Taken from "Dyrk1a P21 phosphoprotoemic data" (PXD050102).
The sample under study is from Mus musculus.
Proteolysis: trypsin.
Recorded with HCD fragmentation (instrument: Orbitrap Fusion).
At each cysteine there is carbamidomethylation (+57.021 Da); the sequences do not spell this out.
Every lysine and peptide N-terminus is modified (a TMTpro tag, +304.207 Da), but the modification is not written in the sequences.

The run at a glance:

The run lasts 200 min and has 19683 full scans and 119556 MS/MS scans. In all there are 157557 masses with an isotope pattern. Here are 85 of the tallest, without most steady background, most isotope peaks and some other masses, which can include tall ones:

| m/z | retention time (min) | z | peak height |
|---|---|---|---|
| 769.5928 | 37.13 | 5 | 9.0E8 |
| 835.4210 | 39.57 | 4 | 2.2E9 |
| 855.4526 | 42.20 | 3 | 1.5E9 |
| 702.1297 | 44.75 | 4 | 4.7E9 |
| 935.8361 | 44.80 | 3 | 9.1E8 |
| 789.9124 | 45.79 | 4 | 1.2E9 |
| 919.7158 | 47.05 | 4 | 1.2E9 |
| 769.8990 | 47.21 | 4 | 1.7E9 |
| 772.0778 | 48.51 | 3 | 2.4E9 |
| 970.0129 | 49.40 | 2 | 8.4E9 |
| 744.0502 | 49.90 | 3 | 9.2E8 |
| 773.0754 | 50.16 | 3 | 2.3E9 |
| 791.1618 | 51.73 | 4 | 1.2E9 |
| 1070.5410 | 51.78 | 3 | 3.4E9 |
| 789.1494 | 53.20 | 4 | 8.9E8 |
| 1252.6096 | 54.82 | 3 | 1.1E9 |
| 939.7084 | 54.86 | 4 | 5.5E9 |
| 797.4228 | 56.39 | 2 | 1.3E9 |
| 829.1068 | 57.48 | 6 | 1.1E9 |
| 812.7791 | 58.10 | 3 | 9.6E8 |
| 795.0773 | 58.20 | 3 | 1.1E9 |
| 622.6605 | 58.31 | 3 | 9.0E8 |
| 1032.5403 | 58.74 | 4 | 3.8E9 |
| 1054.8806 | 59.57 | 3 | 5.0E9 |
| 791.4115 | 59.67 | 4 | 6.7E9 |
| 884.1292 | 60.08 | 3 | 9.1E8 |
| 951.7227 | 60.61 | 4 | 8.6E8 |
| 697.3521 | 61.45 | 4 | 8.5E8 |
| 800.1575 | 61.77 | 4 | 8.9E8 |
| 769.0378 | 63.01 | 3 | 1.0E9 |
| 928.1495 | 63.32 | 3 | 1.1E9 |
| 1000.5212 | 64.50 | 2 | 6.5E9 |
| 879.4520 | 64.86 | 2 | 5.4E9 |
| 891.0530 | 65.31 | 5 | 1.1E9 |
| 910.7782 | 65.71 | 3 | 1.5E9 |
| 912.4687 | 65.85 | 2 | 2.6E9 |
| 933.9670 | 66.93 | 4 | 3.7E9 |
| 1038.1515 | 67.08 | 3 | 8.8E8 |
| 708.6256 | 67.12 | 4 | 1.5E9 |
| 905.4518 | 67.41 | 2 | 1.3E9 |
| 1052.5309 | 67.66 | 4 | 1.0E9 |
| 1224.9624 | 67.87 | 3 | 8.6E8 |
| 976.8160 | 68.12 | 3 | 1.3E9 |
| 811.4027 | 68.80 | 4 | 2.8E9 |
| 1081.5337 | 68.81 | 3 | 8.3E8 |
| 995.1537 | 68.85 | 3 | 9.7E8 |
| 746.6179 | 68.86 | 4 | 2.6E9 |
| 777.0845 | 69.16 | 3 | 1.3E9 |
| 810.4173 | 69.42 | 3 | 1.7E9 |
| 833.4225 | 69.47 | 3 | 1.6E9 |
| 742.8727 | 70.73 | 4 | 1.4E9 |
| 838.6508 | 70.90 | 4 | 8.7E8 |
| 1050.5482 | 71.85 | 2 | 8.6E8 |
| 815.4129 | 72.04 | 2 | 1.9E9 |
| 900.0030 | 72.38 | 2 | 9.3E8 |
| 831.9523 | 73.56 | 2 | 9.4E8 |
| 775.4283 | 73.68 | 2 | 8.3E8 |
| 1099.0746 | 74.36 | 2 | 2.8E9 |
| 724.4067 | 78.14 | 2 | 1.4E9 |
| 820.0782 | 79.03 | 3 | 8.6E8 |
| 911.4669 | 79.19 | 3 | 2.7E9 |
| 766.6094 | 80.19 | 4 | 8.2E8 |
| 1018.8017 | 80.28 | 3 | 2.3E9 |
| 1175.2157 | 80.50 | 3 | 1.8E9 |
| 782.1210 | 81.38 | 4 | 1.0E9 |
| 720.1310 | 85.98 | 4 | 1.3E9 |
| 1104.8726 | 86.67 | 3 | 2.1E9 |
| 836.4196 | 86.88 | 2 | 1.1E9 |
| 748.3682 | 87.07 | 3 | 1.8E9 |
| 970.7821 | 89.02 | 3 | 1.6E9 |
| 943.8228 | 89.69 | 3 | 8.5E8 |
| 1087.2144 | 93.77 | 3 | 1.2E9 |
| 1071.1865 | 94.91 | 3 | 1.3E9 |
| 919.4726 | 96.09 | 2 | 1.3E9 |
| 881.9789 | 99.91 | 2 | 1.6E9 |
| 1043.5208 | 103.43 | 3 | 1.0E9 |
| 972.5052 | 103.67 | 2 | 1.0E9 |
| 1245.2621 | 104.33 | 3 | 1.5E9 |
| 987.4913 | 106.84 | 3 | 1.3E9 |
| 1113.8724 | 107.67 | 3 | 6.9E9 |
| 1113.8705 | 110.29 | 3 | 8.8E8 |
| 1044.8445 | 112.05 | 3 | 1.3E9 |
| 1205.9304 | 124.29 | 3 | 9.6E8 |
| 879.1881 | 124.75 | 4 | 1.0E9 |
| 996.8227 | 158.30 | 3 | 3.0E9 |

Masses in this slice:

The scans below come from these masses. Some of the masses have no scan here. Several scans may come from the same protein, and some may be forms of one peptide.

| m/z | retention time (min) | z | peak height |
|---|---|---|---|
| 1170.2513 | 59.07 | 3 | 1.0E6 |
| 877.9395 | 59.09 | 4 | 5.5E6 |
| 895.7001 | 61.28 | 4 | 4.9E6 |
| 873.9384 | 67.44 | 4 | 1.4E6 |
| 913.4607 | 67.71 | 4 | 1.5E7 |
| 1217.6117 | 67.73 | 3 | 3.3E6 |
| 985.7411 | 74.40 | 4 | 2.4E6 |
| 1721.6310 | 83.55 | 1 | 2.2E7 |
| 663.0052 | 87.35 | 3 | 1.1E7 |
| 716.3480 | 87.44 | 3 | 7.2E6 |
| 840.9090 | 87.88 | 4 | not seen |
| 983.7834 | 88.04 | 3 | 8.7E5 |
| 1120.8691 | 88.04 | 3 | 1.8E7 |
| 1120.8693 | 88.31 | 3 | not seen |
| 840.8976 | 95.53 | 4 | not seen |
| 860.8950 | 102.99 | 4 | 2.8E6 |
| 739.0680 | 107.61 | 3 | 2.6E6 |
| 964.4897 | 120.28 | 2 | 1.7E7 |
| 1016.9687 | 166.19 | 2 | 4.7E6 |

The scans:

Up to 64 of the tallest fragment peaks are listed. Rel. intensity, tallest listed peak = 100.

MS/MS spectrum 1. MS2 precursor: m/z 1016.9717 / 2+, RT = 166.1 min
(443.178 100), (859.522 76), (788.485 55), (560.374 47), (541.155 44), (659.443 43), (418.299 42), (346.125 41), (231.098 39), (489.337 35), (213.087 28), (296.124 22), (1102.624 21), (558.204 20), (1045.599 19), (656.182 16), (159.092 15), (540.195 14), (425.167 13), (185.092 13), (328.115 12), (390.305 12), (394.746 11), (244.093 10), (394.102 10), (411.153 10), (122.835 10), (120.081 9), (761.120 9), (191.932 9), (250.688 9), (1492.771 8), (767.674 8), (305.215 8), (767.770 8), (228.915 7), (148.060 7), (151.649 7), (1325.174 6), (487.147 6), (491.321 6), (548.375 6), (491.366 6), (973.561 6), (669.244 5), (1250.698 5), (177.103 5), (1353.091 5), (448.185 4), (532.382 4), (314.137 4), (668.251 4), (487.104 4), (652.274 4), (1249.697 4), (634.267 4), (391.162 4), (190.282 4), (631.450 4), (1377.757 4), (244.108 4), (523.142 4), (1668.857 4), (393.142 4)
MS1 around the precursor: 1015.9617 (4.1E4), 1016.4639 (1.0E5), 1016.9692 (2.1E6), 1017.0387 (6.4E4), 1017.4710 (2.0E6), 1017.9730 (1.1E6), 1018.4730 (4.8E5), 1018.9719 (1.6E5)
Putative peptide: IAAVEAWGFQDPDT(ph)E, 99%
From: TBC1 domain family member 24 (Tbc1d24, Q3UUG6)
Peaks accounted for: y1 = 148.060, y4 = 541.155, y5 = 656.182, b1 = 418.299, b2 = 489.337, b3 = 560.374, b4 = 659.443, b5 = 788.485, b6 = 859.522, b7 = 1045.599, b8 = 1102.624, b9 = 1249.697, b10 = 1377.757, b11 = 1492.771, y2-H3PO4 = 231.098, y3-H3PO4 = 346.125, y4-H3PO4 = 443.178, y4-H2O = 523.142, y5-H3PO4 = 558.204, a1 = 390.305, a3 = 532.382, a4 = 631.450, int. DP-CO = 185.092, int. DP = 213.087, int. QD = 244.093, int. WG = 244.108, int. DPD = 328.115, int. FQD = 391.162, int. PDT(ph) = 394.102, int. GFQD = 448.185, Imm-F = 120.081, Imm-W = 159.092, whole tag = 305.215, b9 13C = 1250.698

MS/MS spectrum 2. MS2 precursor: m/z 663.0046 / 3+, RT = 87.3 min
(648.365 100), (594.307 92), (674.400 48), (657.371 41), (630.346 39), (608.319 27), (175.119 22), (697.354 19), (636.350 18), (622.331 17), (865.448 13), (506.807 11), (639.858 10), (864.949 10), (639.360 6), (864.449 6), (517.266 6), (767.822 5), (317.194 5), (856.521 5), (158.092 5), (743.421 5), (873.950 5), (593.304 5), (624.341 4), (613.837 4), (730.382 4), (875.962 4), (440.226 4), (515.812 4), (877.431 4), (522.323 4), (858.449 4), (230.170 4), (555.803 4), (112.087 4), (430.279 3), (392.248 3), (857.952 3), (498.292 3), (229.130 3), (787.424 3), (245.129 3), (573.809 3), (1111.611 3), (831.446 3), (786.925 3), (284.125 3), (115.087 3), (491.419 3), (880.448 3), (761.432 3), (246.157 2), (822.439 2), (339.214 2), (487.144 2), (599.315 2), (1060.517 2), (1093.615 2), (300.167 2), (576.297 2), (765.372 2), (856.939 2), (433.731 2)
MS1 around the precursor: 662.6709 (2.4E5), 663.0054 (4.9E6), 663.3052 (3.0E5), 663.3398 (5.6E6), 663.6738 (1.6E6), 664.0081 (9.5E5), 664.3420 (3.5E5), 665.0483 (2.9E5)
Putative peptide: SSDPADRLS(ph)PFLAAR, 99%
From: TBC1 domain family member 24 (Tbc1d24, Q3UUG6)
Peaks accounted for: y1 = 175.119, y2 = 246.157, y3 = 317.194, y4 = 430.279, y6 = 674.400, y12++ = 697.354, b1 = 392.248, b3 = 594.307, b6 = 877.431, b7++ = 517.266, b8++ = 573.809, y1-NH3 = 158.092, y2-NH3 = 229.130, y3-NH3 = 300.167, y6-NH3 = 657.371, y7-H3PO4 = 743.421, y9-H3PO4++ = 506.807, y12-H3PO4++ = 648.365, b3-H2O = 576.297, b9-H3PO4++ = 608.319, b11-H3PO4++ = 730.382, b12-H3PO4++ = 786.925, b13-H3PO4++ = 822.439, b14-H3PO4++ = 857.952, prec-H3PO4+++ = 630.346, int. PF = 245.129, int. DPA = 284.125, int. PADR = 440.226, Imm-R-NH3 = 112.087, b12-H3PO4++ 13C = 787.424, b14-H3PO4++ 13C = 858.449

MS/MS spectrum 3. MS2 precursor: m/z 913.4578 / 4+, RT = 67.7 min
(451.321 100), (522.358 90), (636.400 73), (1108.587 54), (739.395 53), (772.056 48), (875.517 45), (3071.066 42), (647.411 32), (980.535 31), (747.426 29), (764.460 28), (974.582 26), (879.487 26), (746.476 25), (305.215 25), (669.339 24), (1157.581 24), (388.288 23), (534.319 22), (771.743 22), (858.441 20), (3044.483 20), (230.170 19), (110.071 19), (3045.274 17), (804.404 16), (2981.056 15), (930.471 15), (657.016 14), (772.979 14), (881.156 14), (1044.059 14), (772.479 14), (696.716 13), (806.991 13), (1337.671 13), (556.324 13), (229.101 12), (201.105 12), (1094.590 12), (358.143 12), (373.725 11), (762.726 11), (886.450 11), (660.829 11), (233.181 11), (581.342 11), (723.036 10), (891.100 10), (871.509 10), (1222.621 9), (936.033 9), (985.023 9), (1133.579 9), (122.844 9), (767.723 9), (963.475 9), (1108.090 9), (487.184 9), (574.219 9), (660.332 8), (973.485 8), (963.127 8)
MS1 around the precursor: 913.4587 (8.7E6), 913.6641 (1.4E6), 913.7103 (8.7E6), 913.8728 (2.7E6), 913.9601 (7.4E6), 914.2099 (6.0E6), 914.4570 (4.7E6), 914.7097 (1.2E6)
Putative peptide: SAALVEVHKS(ph)EESEEPMETDQNAK, 99%
From: Heat shock 70 kDa protein 4 (Hspa4, Q61316)
Peaks accounted for: y1 = 451.321, y2 = 522.358, y3 = 636.400, y4 = 764.460, y5 = 879.487, y6 = 980.535, y9 = 1337.671, y9++ = 669.339, b3 = 534.319, b4 = 647.411, b5 = 746.476, b6 = 875.517, b7 = 974.582, b8++ = 556.324, b9++ = 772.479, b12++ = 985.023, b12+++ = 657.016, b15++ = 1157.581, b15+++ = 772.056, b16+++ = 804.404, b18+++ = 891.100, b20+++ = 963.127, y4-NH3 = 747.426, y9-H2O++ = 660.332, y9-NH3++ = 660.829, b10-H3PO4++ = 806.991, b11-H3PO4++ = 871.509, b12-H3PO4++ = 936.033, b14-H3PO4++ = 1044.059, b15-H3PO4++ = 1108.587, int. PM-CO = 201.105, int. PM = 229.101, int. EPM = 358.143, int. EEPM = 487.184, int. PMETD = 574.219, Imm-H = 110.071, whole tag = 305.215, b9++ 13C = 772.979

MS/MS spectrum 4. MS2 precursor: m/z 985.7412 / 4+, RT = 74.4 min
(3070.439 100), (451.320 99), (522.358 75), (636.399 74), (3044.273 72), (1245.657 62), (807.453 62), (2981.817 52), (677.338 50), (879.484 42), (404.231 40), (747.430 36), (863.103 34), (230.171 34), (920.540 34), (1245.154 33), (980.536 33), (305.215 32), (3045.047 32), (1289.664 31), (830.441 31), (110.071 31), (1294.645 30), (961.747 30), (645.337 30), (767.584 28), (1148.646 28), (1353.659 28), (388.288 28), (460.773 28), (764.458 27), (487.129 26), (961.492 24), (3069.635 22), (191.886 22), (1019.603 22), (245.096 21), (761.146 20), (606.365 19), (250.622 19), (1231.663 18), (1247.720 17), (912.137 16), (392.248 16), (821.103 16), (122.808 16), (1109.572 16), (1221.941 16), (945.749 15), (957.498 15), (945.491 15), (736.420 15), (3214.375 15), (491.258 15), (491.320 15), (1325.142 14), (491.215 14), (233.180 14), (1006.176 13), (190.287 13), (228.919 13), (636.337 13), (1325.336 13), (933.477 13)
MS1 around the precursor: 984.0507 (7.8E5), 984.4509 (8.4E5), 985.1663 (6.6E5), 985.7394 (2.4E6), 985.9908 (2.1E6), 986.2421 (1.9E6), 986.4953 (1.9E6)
Relative to scan 3, this peptide measures about 289.13 Da heavier. The peaks in common include that scan's y1, y2, y3, y4, y5 and y6.
Putative peptide: SVSSAALVEVHKS(ph)EESEEPM(ox)ETDQNAK, 55% or SVSSAALVEVHKSEES(ph)EEPM(ox)ETDQNAK, 45%
From: Heat shock 70 kDa protein 4 (Hspa4, Q61316)
Peaks accounted for, assuming the first: y1 = 451.320, y2 = 522.358, y3 = 636.399, y4 = 764.458, y5 = 879.484, y6 = 980.536, y7 = 1109.572, y9 = 1353.659, y9++ = 677.338, b1 = 392.248, b2 = 491.320, b5 = 736.420, b6 = 807.453, b7 = 920.540, b8 = 1019.603, b9 = 1148.646, b10 = 1247.720, b12+++ = 606.365, b18+++ = 863.103, y4-NH3 = 747.430, y9-CH4SO = 1289.664, y9-CH4SO++ = 645.337, b18-H3PO4++ = 1245.154, int. PM(ox) = 245.096, Imm-H = 110.071, whole tag = 305.215, b18-H3PO4++ 13C = 1245.657

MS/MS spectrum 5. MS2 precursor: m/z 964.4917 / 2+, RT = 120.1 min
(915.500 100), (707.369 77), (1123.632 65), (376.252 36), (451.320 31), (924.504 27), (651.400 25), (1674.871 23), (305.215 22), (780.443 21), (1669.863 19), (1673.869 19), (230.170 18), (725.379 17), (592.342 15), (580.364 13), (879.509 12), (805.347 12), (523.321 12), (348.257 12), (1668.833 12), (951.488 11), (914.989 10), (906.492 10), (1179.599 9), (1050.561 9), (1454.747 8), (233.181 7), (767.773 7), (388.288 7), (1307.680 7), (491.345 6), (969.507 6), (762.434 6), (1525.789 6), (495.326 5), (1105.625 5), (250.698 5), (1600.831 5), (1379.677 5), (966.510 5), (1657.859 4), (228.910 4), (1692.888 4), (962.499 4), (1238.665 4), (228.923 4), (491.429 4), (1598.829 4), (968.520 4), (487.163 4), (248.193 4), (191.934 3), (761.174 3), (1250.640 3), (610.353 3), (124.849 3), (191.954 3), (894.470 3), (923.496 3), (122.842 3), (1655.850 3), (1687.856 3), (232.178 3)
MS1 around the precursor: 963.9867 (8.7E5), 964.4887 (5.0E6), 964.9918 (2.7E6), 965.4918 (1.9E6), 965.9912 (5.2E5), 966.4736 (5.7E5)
Putative peptide: AFS(ph)DPFVEAEK, 99%
From: Heat shock 70 kDa protein 4 (Hspa4, Q61316)
Peaks accounted for: y1 = 451.320, y2 = 580.364, y3 = 651.400, y4 = 780.443, y5 = 879.509, y7 = 1123.632, y8 = 1238.665, b1 = 376.252, b2 = 523.321, b4 = 805.347, y4-H2O = 762.434, y7-H2O = 1105.625, y9-H3PO4 = 1307.680, y10-H3PO4 = 1454.747, b3-H3PO4 = 592.342, b4-H3PO4 = 707.369, b6-H3PO4 = 951.488, b7-H3PO4 = 1050.561, b8-H3PO4 = 1179.599, b9-H3PO4 = 1250.640, b10-H3PO4 = 1379.677, a1 = 348.257, a2 = 495.326, prec-H3PO4++ = 915.500, whole tag = 305.215

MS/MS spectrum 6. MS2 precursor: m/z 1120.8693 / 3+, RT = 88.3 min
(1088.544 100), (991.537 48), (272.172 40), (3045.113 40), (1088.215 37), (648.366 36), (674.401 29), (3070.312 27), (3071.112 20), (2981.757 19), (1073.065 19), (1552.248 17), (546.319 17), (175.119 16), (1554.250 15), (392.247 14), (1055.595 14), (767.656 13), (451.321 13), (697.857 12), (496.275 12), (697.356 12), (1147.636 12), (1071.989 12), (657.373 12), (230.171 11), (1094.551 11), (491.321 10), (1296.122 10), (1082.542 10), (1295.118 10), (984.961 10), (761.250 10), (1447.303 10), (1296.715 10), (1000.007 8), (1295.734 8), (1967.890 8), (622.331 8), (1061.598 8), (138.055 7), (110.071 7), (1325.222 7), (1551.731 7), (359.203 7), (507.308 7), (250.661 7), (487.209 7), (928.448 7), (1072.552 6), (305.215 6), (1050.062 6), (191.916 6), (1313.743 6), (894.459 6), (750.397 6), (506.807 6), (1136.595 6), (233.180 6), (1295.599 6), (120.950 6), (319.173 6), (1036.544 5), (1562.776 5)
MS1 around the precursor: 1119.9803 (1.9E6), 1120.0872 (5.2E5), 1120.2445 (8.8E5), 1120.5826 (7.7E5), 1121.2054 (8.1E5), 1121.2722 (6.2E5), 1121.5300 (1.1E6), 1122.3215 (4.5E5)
Compared with scan 2, this peptide measures about 1373.59 Da heavier. The peaks in common include that scan's b1, y1, y6 and y12++. Shifted by that mass: scan 2's b3 to 1967.890 (b17 here).
Putative peptide: SSEAAGSSSLISHCSSDPADRLS(ph)PFLAAR, 90%
From: TBC1 domain family member 24 (Tbc1d24, Q3UUG6)
Peaks accounted for: y1 = 175.119, y6 = 674.401, y12++ = 697.356, b1 = 392.247, b5 = 750.397, b7 = 894.459, b17 = 1967.890, y6-NH3 = 657.373, y9-H3PO4++ = 506.807, y12-H3PO4 = 1295.734, y12-H3PO4++ = 648.366, y18-H3PO4++ = 984.961, b23-H3PO4++ = 1295.118, prec-H3PO4+++ = 1088.215, Imm-H = 110.071, whole tag = 305.215, y9-H3PO4++ 13C = 507.308, y12++ 13C = 697.857, prec-H3PO4+++ 13C = 1088.544

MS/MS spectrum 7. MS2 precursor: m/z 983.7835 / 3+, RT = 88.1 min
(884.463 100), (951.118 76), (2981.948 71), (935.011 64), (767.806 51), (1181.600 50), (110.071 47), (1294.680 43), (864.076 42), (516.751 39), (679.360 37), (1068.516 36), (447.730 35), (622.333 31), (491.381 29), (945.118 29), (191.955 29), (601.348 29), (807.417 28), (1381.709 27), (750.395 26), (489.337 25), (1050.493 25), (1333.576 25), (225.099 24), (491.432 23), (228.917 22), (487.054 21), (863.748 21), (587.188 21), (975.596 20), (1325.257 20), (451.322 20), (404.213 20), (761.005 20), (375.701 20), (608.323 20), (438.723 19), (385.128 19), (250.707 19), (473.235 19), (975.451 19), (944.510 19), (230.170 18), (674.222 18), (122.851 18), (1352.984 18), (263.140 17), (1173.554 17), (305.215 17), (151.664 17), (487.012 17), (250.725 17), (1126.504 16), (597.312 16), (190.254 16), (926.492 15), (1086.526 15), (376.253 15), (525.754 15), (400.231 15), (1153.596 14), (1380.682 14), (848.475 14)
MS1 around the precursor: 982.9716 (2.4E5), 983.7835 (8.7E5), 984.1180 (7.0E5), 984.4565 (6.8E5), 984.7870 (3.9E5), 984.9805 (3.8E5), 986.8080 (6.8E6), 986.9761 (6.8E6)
Putative peptide: SSEAAGSSSLISHCSSDPADRLS(ph)PF, 99%
From: TBC1 domain family member 24 (Tbc1d24, Q3UUG6)
Peaks accounted for: y2 = 263.140, b3 = 608.323, b4 = 679.360, b5 = 750.395, b6 = 807.417, b9 = 1068.516, b10 = 1181.600, b11 = 1294.680, b12 = 1381.709, y5-H3PO4 = 601.348, y8-H3PO4 = 884.463, y10-H3PO4 = 1086.526, y11-H3PO4 = 1173.554, y12-H3PO4 = 1333.576, b17-H2O++ = 975.451, prec-H3PO4+++ = 951.118, int. SHC = 385.128, Imm-H = 110.071, whole tag = 305.215

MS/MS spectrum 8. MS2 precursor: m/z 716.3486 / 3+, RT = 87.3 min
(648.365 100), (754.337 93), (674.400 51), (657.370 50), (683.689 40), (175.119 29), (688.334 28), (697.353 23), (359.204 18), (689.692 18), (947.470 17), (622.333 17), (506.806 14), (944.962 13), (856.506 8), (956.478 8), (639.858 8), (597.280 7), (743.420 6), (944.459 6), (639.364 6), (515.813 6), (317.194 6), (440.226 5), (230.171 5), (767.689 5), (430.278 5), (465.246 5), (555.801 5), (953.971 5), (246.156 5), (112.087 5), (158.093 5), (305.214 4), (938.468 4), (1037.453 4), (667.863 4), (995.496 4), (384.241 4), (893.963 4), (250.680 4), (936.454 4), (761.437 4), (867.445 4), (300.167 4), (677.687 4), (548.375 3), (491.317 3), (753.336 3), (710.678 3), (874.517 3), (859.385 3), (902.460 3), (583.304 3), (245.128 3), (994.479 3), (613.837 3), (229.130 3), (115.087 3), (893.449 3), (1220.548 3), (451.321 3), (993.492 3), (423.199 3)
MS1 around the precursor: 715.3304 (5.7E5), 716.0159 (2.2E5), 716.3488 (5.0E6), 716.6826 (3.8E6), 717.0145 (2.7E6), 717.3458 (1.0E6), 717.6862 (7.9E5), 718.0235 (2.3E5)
Against scan 2, this peptide measures about 160.03 Da heavier. Recurring here: that scan's y1, y2, y3, y4, y6 and y12++. Shifted by that mass, divided by the ion's charge: that scan's b3 to 754.337 (b4 here), b6 to 1037.453 (b7 here), b7++ to 597.280 (b8++ here).
Putative peptide: CSSDPADRLS(ph)PFLAAR, 99%
From: TBC1 domain family member 24 (Tbc1d24, Q3UUG6)
Peaks accounted for: y1 = 175.119, y2 = 246.156, y3 = 317.194, y4 = 430.278, y6 = 674.400, y9++ = 555.801, y12++ = 697.353, b1 = 465.246, b4 = 754.337, b7 = 1037.453, b8++ = 597.280, b12++ = 859.385, y1-NH3 = 158.093, y2-NH3 = 229.130, y3-NH3 = 300.167, y6-NH3 = 657.370, y7-H3PO4 = 743.420, y8-H3PO4 = 856.506, y9-H3PO4++ = 506.806, y12-H3PO4++ = 648.365, b10-H3PO4++ = 688.334, b14-H3PO4++ = 902.460, prec-H3PO4+++ = 683.689, prec-NH3+++ = 710.678, int. PF = 245.128, int. PADR = 440.226, Imm-R-NH3 = 112.087, whole tag = 305.214

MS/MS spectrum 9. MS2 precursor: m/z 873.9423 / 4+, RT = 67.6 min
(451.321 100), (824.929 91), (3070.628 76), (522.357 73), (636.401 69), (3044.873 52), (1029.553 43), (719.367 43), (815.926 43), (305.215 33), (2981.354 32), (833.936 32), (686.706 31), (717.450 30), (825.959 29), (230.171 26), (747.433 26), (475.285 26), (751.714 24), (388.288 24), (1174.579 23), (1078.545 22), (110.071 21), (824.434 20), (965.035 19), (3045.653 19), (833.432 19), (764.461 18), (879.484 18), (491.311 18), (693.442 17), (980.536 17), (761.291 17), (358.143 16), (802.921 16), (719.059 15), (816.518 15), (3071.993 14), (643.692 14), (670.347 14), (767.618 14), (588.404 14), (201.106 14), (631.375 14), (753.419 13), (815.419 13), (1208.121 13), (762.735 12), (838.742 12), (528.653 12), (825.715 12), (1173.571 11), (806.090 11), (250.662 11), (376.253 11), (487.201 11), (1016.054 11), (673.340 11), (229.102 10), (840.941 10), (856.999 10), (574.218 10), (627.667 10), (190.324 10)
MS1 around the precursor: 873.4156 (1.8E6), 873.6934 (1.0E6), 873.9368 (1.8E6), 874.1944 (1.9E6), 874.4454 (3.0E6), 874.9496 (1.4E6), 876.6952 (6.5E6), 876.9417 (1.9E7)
Compared with scan 3, the neutral mass is about 158.06 Da lighter. Recurring here: that scan's y1, y2, y3, y4, y5 and y6. Shifted by that mass, divided by the ion's charge: that scan's b3 to 376.253 (b1 here), b5 to 588.404 (b3 here), b6 to 717.450 (b4 here), b7 to 816.518 (b5 here), b9++ to 693.442 (b7++ here).
Putative peptide: ALVEVHKS(ph)EESEEPMETDQNAK, 95% or ALVEVHKSEES(ph)EEPMETDQNAK, 5%
From: Heat shock 70 kDa protein 4 (Hspa4, Q61316)
Peaks accounted for, assuming the first: y1 = 451.321, y2 = 522.357, y3 = 636.401, y4 = 764.461, y5 = 879.484, y6 = 980.536, b1 = 376.253, b3 = 588.404, b4 = 717.450, b5 = 816.518, b7++ = 693.442, b13++ = 1078.545, b13+++ = 719.367, b14+++ = 751.714, y4-NH3 = 747.433, b10-H3PO4++ = 856.999, b12-H3PO4++ = 965.035, b13-H3PO4++ = 1029.553, b16-H3PO4++ = 1208.121, int. EPM = 358.143, int. PMETD = 574.218, Imm-H = 110.071, whole tag = 305.215

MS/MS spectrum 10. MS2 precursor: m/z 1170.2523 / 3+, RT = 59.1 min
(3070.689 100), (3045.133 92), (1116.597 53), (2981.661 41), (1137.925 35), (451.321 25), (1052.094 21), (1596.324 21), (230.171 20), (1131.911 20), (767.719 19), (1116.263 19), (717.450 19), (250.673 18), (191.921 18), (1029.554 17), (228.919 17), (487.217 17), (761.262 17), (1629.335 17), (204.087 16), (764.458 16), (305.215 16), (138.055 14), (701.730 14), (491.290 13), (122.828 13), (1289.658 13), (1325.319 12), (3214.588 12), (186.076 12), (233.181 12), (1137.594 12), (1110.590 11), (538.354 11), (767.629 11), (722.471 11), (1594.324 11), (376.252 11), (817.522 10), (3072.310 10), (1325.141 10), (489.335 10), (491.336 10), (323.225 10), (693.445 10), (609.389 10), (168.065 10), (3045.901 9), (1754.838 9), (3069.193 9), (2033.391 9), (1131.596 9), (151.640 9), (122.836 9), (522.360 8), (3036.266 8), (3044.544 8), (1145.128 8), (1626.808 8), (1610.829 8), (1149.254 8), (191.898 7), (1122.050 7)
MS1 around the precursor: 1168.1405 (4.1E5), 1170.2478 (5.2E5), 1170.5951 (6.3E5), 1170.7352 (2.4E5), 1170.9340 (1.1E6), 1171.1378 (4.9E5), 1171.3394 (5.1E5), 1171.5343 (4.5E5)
Putative peptide: ALVEVHKSEES(ph)EEPM(ox)ETDQNAK, 45% or ALVEVHKS(ph)EESEEPM(ox)ETDQNAK, 40%
From: Heat shock 70 kDa protein 4 (Hspa4, Q61316)
Peaks accounted for, assuming the first: y1 = 451.321, y2 = 522.360, y4 = 764.458, b1 = 376.252, b2 = 489.335, b4 = 717.450, b7++ = 693.445, b13-H3PO4++ = 1029.554, prec-H3PO4+++ = 1137.594, whole tag = 305.215, prec-H3PO4+++ 13C = 1137.925

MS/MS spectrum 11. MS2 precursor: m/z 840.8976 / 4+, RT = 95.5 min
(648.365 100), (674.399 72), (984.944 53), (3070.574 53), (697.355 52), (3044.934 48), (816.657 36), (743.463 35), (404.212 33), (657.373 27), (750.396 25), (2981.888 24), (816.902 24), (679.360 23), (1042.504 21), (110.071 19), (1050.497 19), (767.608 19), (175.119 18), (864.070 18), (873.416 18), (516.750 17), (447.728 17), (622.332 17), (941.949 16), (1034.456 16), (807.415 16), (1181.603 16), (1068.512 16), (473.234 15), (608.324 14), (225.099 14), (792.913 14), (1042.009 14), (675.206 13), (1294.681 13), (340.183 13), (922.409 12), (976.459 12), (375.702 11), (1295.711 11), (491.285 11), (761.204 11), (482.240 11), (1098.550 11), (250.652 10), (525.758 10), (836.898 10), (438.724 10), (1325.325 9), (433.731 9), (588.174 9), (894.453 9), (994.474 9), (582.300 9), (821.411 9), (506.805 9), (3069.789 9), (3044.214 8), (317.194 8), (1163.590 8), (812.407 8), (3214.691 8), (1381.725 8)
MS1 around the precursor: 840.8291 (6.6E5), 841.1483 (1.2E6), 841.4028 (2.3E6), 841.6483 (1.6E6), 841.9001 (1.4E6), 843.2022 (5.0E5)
The same neutral mass as scan 6, in a different charge state, but 7 min later. Recurring here: that scan's b5, b7, y1, y6 and y12++.
Putative peptide: SSEAAGSSSLISHCSSDPADRLS(ph)PFLAAR, 99%
From: TBC1 domain family member 24 (Tbc1d24, Q3UUG6)
Peaks accounted for: y1 = 175.119, y3 = 317.194, y6 = 674.399, y12++ = 697.355, b3 = 608.324, b4 = 679.360, b5 = 750.396, b6 = 807.415, b7 = 894.453, b9 = 1068.512, b10 = 1181.603, b11 = 1294.681, b12 = 1381.725, y6-NH3 = 657.373, y9-H3PO4++ = 506.805, y12-H3PO4 = 1295.711, y12-H3PO4++ = 648.365, y15-H3PO4++ = 792.913, b9-H2O = 1050.497, b10-H2O = 1163.590, int. SH = 225.099, Imm-H = 110.071

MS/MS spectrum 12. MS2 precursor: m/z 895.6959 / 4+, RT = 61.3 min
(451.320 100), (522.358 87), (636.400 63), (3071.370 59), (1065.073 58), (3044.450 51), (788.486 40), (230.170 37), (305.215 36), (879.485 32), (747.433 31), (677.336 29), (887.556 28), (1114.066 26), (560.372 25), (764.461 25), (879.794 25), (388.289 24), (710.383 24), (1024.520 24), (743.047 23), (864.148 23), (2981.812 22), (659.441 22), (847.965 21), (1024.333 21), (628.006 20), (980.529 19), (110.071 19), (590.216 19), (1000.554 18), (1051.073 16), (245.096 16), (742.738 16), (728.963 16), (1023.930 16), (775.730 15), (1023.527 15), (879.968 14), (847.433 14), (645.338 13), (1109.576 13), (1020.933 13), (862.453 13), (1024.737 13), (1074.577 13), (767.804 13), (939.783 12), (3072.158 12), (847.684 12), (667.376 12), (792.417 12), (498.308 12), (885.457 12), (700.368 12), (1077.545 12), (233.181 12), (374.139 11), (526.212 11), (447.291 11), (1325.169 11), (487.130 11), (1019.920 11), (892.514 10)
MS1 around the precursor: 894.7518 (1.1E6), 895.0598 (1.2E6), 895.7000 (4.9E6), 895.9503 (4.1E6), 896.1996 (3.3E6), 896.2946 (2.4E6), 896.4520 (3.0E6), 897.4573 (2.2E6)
Relative to scan 3, this peptide measures about 71.05 Da lighter. Shared peaks include scan 3's y1, y2, y3, y4, y5 and y6.
Putative peptide: AALVEVHKS(ph)EESEEPM(ox)ETDQNAK, 95%
From: Heat shock 70 kDa protein 4 (Hspa4, Q61316)
Peaks accounted for: y1 = 451.320, y2 = 522.358, y3 = 636.400, y4 = 764.461, y5 = 879.485, y6 = 980.529, y7 = 1109.576, y9++ = 677.336, b2 = 447.291, b3 = 560.372, b4 = 659.441, b5 = 788.486, b6 = 887.556, b8++ = 728.963, b11+++ = 628.006, b14++ = 1114.066, b14+++ = 743.047, y4-NH3 = 747.433, y5-NH3 = 862.453, y9-CH4SO++ = 645.338, b11-H3PO4++ = 892.514, b13-H3PO4++ = 1000.554, b14-H3PO4++ = 1065.073, int. PM(ox) = 245.096, int. EPM(ox) = 374.139, int. PM(ox)ETD = 590.216, Imm-H = 110.071, whole tag = 305.215

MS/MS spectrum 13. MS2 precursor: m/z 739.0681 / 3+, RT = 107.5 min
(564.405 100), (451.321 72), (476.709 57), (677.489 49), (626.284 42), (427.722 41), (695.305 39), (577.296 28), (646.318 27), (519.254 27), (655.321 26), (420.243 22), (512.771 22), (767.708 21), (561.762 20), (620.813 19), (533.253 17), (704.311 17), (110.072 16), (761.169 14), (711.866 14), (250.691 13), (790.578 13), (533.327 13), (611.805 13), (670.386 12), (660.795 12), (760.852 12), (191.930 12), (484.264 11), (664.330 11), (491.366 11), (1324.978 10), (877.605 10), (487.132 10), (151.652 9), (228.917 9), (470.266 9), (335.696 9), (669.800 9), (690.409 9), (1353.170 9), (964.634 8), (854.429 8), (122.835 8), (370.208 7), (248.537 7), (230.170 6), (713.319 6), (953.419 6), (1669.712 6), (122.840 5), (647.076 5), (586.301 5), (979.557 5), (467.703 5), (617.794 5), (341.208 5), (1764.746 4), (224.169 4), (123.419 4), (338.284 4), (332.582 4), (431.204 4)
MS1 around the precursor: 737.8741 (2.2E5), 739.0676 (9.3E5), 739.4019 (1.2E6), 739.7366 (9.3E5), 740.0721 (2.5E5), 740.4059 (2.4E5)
Putative peptide: DLHS(ph)DLGESSLILK, 99%
From: Activin receptor type-1-like (Acvrl1, Q61288)
Peaks accounted for: y1 = 451.321, y2 = 564.405, y3 = 677.489, y4 = 790.578, y5 = 877.605, y6 = 964.634, b1 = 420.243, b2 = 533.327, b3 = 670.386, b3++ = 335.696, b5++ = 476.709, b6++ = 533.253, b7++ = 561.762, b8++ = 626.284, b9++ = 669.800, b10++ = 713.319, b4-H3PO4++ = 370.208, b5-H3PO4 = 854.429, b5-H3PO4++ = 427.722, b5-H2O++ = 467.703, b6-H3PO4++ = 484.264, b7-H3PO4++ = 512.771, b8-H3PO4++ = 577.296, b9-H3PO4++ = 620.813, b9-H2O++ = 660.795, b10-H3PO4++ = 664.330, b10-H2O++ = 704.311, b11-H2O++ = 760.852, Imm-H = 110.072

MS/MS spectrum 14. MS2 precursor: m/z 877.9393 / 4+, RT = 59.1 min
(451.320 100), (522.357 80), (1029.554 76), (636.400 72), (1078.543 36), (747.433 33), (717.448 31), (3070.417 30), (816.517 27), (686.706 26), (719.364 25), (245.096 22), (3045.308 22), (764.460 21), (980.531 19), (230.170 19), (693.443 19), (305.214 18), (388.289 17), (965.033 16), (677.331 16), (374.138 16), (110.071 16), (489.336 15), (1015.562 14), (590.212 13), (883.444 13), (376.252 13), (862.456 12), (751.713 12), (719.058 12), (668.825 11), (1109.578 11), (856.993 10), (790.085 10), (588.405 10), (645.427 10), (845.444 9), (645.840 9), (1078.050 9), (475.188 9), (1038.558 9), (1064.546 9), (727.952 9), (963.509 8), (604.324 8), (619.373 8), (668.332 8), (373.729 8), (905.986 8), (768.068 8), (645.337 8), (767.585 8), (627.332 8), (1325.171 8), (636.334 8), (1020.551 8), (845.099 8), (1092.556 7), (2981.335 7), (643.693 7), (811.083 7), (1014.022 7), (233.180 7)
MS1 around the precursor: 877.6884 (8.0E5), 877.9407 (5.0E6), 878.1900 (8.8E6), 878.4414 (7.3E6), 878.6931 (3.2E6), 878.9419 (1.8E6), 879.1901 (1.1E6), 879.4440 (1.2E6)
Against scan 9, the neutral mass is about 15.99 Da heavier. Shared peaks include that scan's b13++, b13+++, b14+++, y1, y2, y3, y4 and y6.
Putative peptide: ALVEVHKS(ph)EESEEPM(ox)ETDQNAK, 99%
From: Heat shock 70 kDa protein 4 (Hspa4, Q61316)
Peaks accounted for: y1 = 451.320, y2 = 522.357, y3 = 636.400, y4 = 764.460, y6 = 980.531, y7 = 1109.578, y9++ = 677.331, b1 = 376.252, b2 = 489.336, b3 = 588.405, b4 = 717.448, b5 = 816.517, b7++ = 693.443, b10++ = 905.986, b10+++ = 604.324, b12++ = 1014.022, b13++ = 1078.543, b13+++ = 719.364, b14+++ = 751.713, y3-NH3 = 619.373, y4-NH3 = 747.433, y5-NH3 = 862.456, y6-NH3 = 963.509, y7-NH3 = 1092.556, y9-CH4SO++ = 645.337, y9-H2O++ = 668.332, y9-NH3++ = 668.825, b8-H3PO4++ = 727.952, b10-H3PO4++ = 856.993, b12-H3PO4++ = 965.033, b13-H3PO4++ = 1029.554, int. PM(ox) = 245.096, int. EPM(ox) = 374.138, int. PM(ox)ET = 475.188, int. PM(ox)ETD = 590.212, Imm-H = 110.071, whole tag = 305.214, y9-CH4SO++ 13C = 645.840

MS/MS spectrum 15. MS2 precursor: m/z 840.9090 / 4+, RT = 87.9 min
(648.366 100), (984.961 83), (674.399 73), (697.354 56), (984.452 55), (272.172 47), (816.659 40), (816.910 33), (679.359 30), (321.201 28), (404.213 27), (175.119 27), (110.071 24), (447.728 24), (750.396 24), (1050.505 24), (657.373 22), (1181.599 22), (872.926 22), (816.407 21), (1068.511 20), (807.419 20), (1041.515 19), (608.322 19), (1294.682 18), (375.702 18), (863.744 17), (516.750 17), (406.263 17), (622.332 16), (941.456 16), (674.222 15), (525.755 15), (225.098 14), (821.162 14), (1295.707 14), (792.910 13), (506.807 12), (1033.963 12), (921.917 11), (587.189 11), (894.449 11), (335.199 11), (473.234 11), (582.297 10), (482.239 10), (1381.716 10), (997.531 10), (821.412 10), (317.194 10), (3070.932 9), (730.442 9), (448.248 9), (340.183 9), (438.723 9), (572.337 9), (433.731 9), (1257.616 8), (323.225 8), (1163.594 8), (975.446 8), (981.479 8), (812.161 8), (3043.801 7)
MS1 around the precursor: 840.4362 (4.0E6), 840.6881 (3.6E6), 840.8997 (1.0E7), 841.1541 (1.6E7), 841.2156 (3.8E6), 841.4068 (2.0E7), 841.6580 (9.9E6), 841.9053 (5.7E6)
Same neutral mass as scan 6, at another charge and at about the same time. Recurring here: that scan's b5, b7, y1, y6 and y12++.
Putative peptide: SSEAAGSSSLISHCSSDPADRLS(ph)PFLAAR, 99%
From: TBC1 domain family member 24 (Tbc1d24, Q3UUG6)
Peaks accounted for: y1 = 175.119, y3 = 317.194, y6 = 674.399, y12++ = 697.354, y16++ = 921.917, y18++ = 1033.963, b3 = 608.322, b4 = 679.359, b5 = 750.396, b6 = 807.419, b7 = 894.449, b8 = 981.479, b9 = 1068.511, b10 = 1181.599, b11 = 1294.682, b12 = 1381.716, b17++ = 984.452, y6-NH3 = 657.373, y9-H3PO4++ = 506.807, y12-H3PO4++ = 648.366, y15-H3PO4++ = 792.910, y16-H3PO4++ = 872.926, y17-H3PO4++ = 941.456, y19-H3PO4++ = 1041.515, b9-H2O = 1050.505, b10-H2O = 1163.594, b17-H2O++ = 975.446, prec-H3PO4++++ = 816.407, int. SH = 225.098, Imm-H = 110.071, prec-H3PO4++++ 13C = 816.659, prec-H3PO4++++ 13C2 = 816.910, b17++ 13C = 984.961

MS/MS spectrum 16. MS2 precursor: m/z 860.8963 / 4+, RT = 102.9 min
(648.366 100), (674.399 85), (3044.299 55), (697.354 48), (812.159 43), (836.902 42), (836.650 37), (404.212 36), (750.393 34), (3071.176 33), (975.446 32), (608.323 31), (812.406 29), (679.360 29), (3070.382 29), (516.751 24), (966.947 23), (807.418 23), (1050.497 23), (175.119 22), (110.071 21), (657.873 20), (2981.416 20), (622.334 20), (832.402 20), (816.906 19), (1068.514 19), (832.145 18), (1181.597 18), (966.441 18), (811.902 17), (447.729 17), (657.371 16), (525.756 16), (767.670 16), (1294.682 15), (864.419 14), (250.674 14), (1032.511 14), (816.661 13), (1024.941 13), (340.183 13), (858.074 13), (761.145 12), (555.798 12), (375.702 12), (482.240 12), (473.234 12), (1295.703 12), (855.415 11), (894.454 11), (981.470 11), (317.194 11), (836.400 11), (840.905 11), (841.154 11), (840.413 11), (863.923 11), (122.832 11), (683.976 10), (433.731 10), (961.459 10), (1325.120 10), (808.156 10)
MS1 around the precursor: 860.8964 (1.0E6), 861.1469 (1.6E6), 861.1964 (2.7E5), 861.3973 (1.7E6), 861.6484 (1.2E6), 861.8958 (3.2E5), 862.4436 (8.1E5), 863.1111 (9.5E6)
Putative peptide: SSEAAGSSSLISHCS(ph)SDPADRLS(ph)PFLAAR, 35% or SSEAAGSSSLIS(ph)HCSSDPADRLS(ph)PFLAAR, 30% or SSEAAGSSSLISHCSS(ph)DPADRLS(ph)PFLAAR, 30%
From: TBC1 domain family member 24 (Tbc1d24, Q3UUG6)
Peaks accounted for, assuming the first: y1 = 175.119, y3 = 317.194, y6 = 674.399, y9++ = 555.798, y12++ = 697.354, b3 = 608.323, b4 = 679.360, b5 = 750.393, b6 = 807.418, b7 = 894.454, b9 = 1068.514, b10 = 1181.597, b11 = 1294.682, y6-NH3 = 657.371, y12-H3PO4++ = 648.366, b9-H2O = 1050.497, b17-H3PO4++ = 975.446, prec-H3PO4++++ = 836.400, Imm-H = 110.071, prec-H3PO4++++ 13C = 836.650, prec-H3PO4++++ 13C2 = 836.902

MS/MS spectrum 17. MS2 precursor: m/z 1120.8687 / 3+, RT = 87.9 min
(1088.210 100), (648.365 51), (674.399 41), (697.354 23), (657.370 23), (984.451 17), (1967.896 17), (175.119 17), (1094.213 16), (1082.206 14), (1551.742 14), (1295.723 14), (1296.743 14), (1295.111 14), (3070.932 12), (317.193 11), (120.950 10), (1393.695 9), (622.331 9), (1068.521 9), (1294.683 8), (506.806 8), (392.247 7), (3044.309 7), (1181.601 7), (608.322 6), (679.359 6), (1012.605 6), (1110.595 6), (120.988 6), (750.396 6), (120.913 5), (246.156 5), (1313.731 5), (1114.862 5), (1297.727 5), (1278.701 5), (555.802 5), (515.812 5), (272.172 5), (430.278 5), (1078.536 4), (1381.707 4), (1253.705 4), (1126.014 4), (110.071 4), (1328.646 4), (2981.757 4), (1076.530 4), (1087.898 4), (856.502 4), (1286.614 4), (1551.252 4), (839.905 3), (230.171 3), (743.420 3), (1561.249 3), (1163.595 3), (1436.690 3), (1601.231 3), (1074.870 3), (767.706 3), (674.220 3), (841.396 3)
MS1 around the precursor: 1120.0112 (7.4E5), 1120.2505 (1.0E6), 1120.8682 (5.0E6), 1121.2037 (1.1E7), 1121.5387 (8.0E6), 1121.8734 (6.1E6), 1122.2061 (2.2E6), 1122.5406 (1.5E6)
The same precursor as scan 6 and at about the same time. Shared peaks include that scan's b1, b5, b17, y1, y6 and y12++.
Putative peptide: SSEAAGSSSLISHCSSDPADRLS(ph)PFLAAR, 99%
From: TBC1 domain family member 24 (Tbc1d24, Q3UUG6)
Peaks accounted for: y1 = 175.119, y2 = 246.156, y3 = 317.193, y4 = 430.278, y6 = 674.399, y7 = 841.396, y12 = 1393.695, y12++ = 697.354, b1 = 392.247, b3 = 608.322, b4 = 679.359, b5 = 750.396, b9 = 1068.521, b10 = 1181.601, b11 = 1294.683, b12 = 1381.707, b14++ = 839.905, b17 = 1967.896, b17++ = 984.451, b20++ = 1126.014, y6-NH3 = 657.370, y7-H3PO4 = 743.420, y8-H3PO4 = 856.502, y9-H3PO4 = 1012.605, y9-H3PO4++ = 506.806, y12-H3PO4 = 1295.723, y12-H3PO4++ = 648.365, b10-H2O = 1163.595, b23-H3PO4++ = 1295.111, prec-H3PO4+++ = 1088.210, prec-H2O+++ = 1114.862, Imm-H = 110.071

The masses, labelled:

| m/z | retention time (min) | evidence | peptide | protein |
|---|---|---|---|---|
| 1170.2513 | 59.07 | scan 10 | ALVEVHKSEES(ph)EEPM(ox)ETDQNAK (site uncertain) | Hspa4 |
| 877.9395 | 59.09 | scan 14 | ALVEVHKS(ph)EESEEPM(ox)ETDQNAK | Hspa4 |
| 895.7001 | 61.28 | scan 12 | AALVEVHKS(ph)EESEEPM(ox)ETDQNAK | Hspa4 |
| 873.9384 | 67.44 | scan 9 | ALVEVHKS(ph)EESEEPMETDQNAK (site uncertain) | Hspa4 |
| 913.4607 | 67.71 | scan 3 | SAALVEVHKS(ph)EESEEPMETDQNAK | Hspa4 |
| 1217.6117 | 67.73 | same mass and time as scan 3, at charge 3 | SAALVEVHKS(ph)EESEEPMETDQNAK | Hspa4 |
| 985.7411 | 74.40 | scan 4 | SVSSAALVEVHKS(ph)EESEEPM(ox)ETDQNAK (site uncertain) | Hspa4 |
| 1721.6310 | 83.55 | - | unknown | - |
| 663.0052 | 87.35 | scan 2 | SSDPADRLS(ph)PFLAAR | Tbc1d24 |
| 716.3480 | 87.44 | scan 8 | CSSDPADRLS(ph)PFLAAR | Tbc1d24 |
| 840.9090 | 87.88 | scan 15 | SSEAAGSSSLISHCSSDPADRLS(ph)PFLAAR | Tbc1d24 |
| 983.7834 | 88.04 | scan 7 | SSEAAGSSSLISHCSSDPADRLS(ph)PF | Tbc1d24 |
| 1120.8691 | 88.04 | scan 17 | SSEAAGSSSLISHCSSDPADRLS(ph)PFLAAR | Tbc1d24 |
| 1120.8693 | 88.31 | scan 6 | SSEAAGSSSLISHCSSDPADRLS(ph)PFLAAR | Tbc1d24 |
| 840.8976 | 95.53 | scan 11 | SSEAAGSSSLISHCSSDPADRLS(ph)PFLAAR | Tbc1d24 |
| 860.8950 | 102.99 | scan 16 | SSEAAGSSSLISHCS(ph)SDPADRLS(ph)PFLAAR (site uncertain) | Tbc1d24 |
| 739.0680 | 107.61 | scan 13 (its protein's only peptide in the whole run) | DLHS(ph)DLGESSLILK | Acvrl1 (rests on one peptide) |
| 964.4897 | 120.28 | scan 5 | AFS(ph)DPFVEAEK | Hspa4 |
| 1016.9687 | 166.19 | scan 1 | IAAVEAWGFQDPDT(ph)E | Tbc1d24 |

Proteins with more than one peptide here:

- Scans 1, 2, 6, 7, 8, 11, 15, 16 and 17: 5 peptides of TBC1 domain family member 24 (Tbc1d24, Q3UUG6). These scans cover residues 460-488 and 547-561 of its 561 residues.
- Scans 3, 4, 5, 9, 10, 12 and 14: 5 peptides of Heat shock 70 kDa protein 4 (Hspa4, Q61316). These scans cover residues 74-84 and 491-517 of its 841 residues.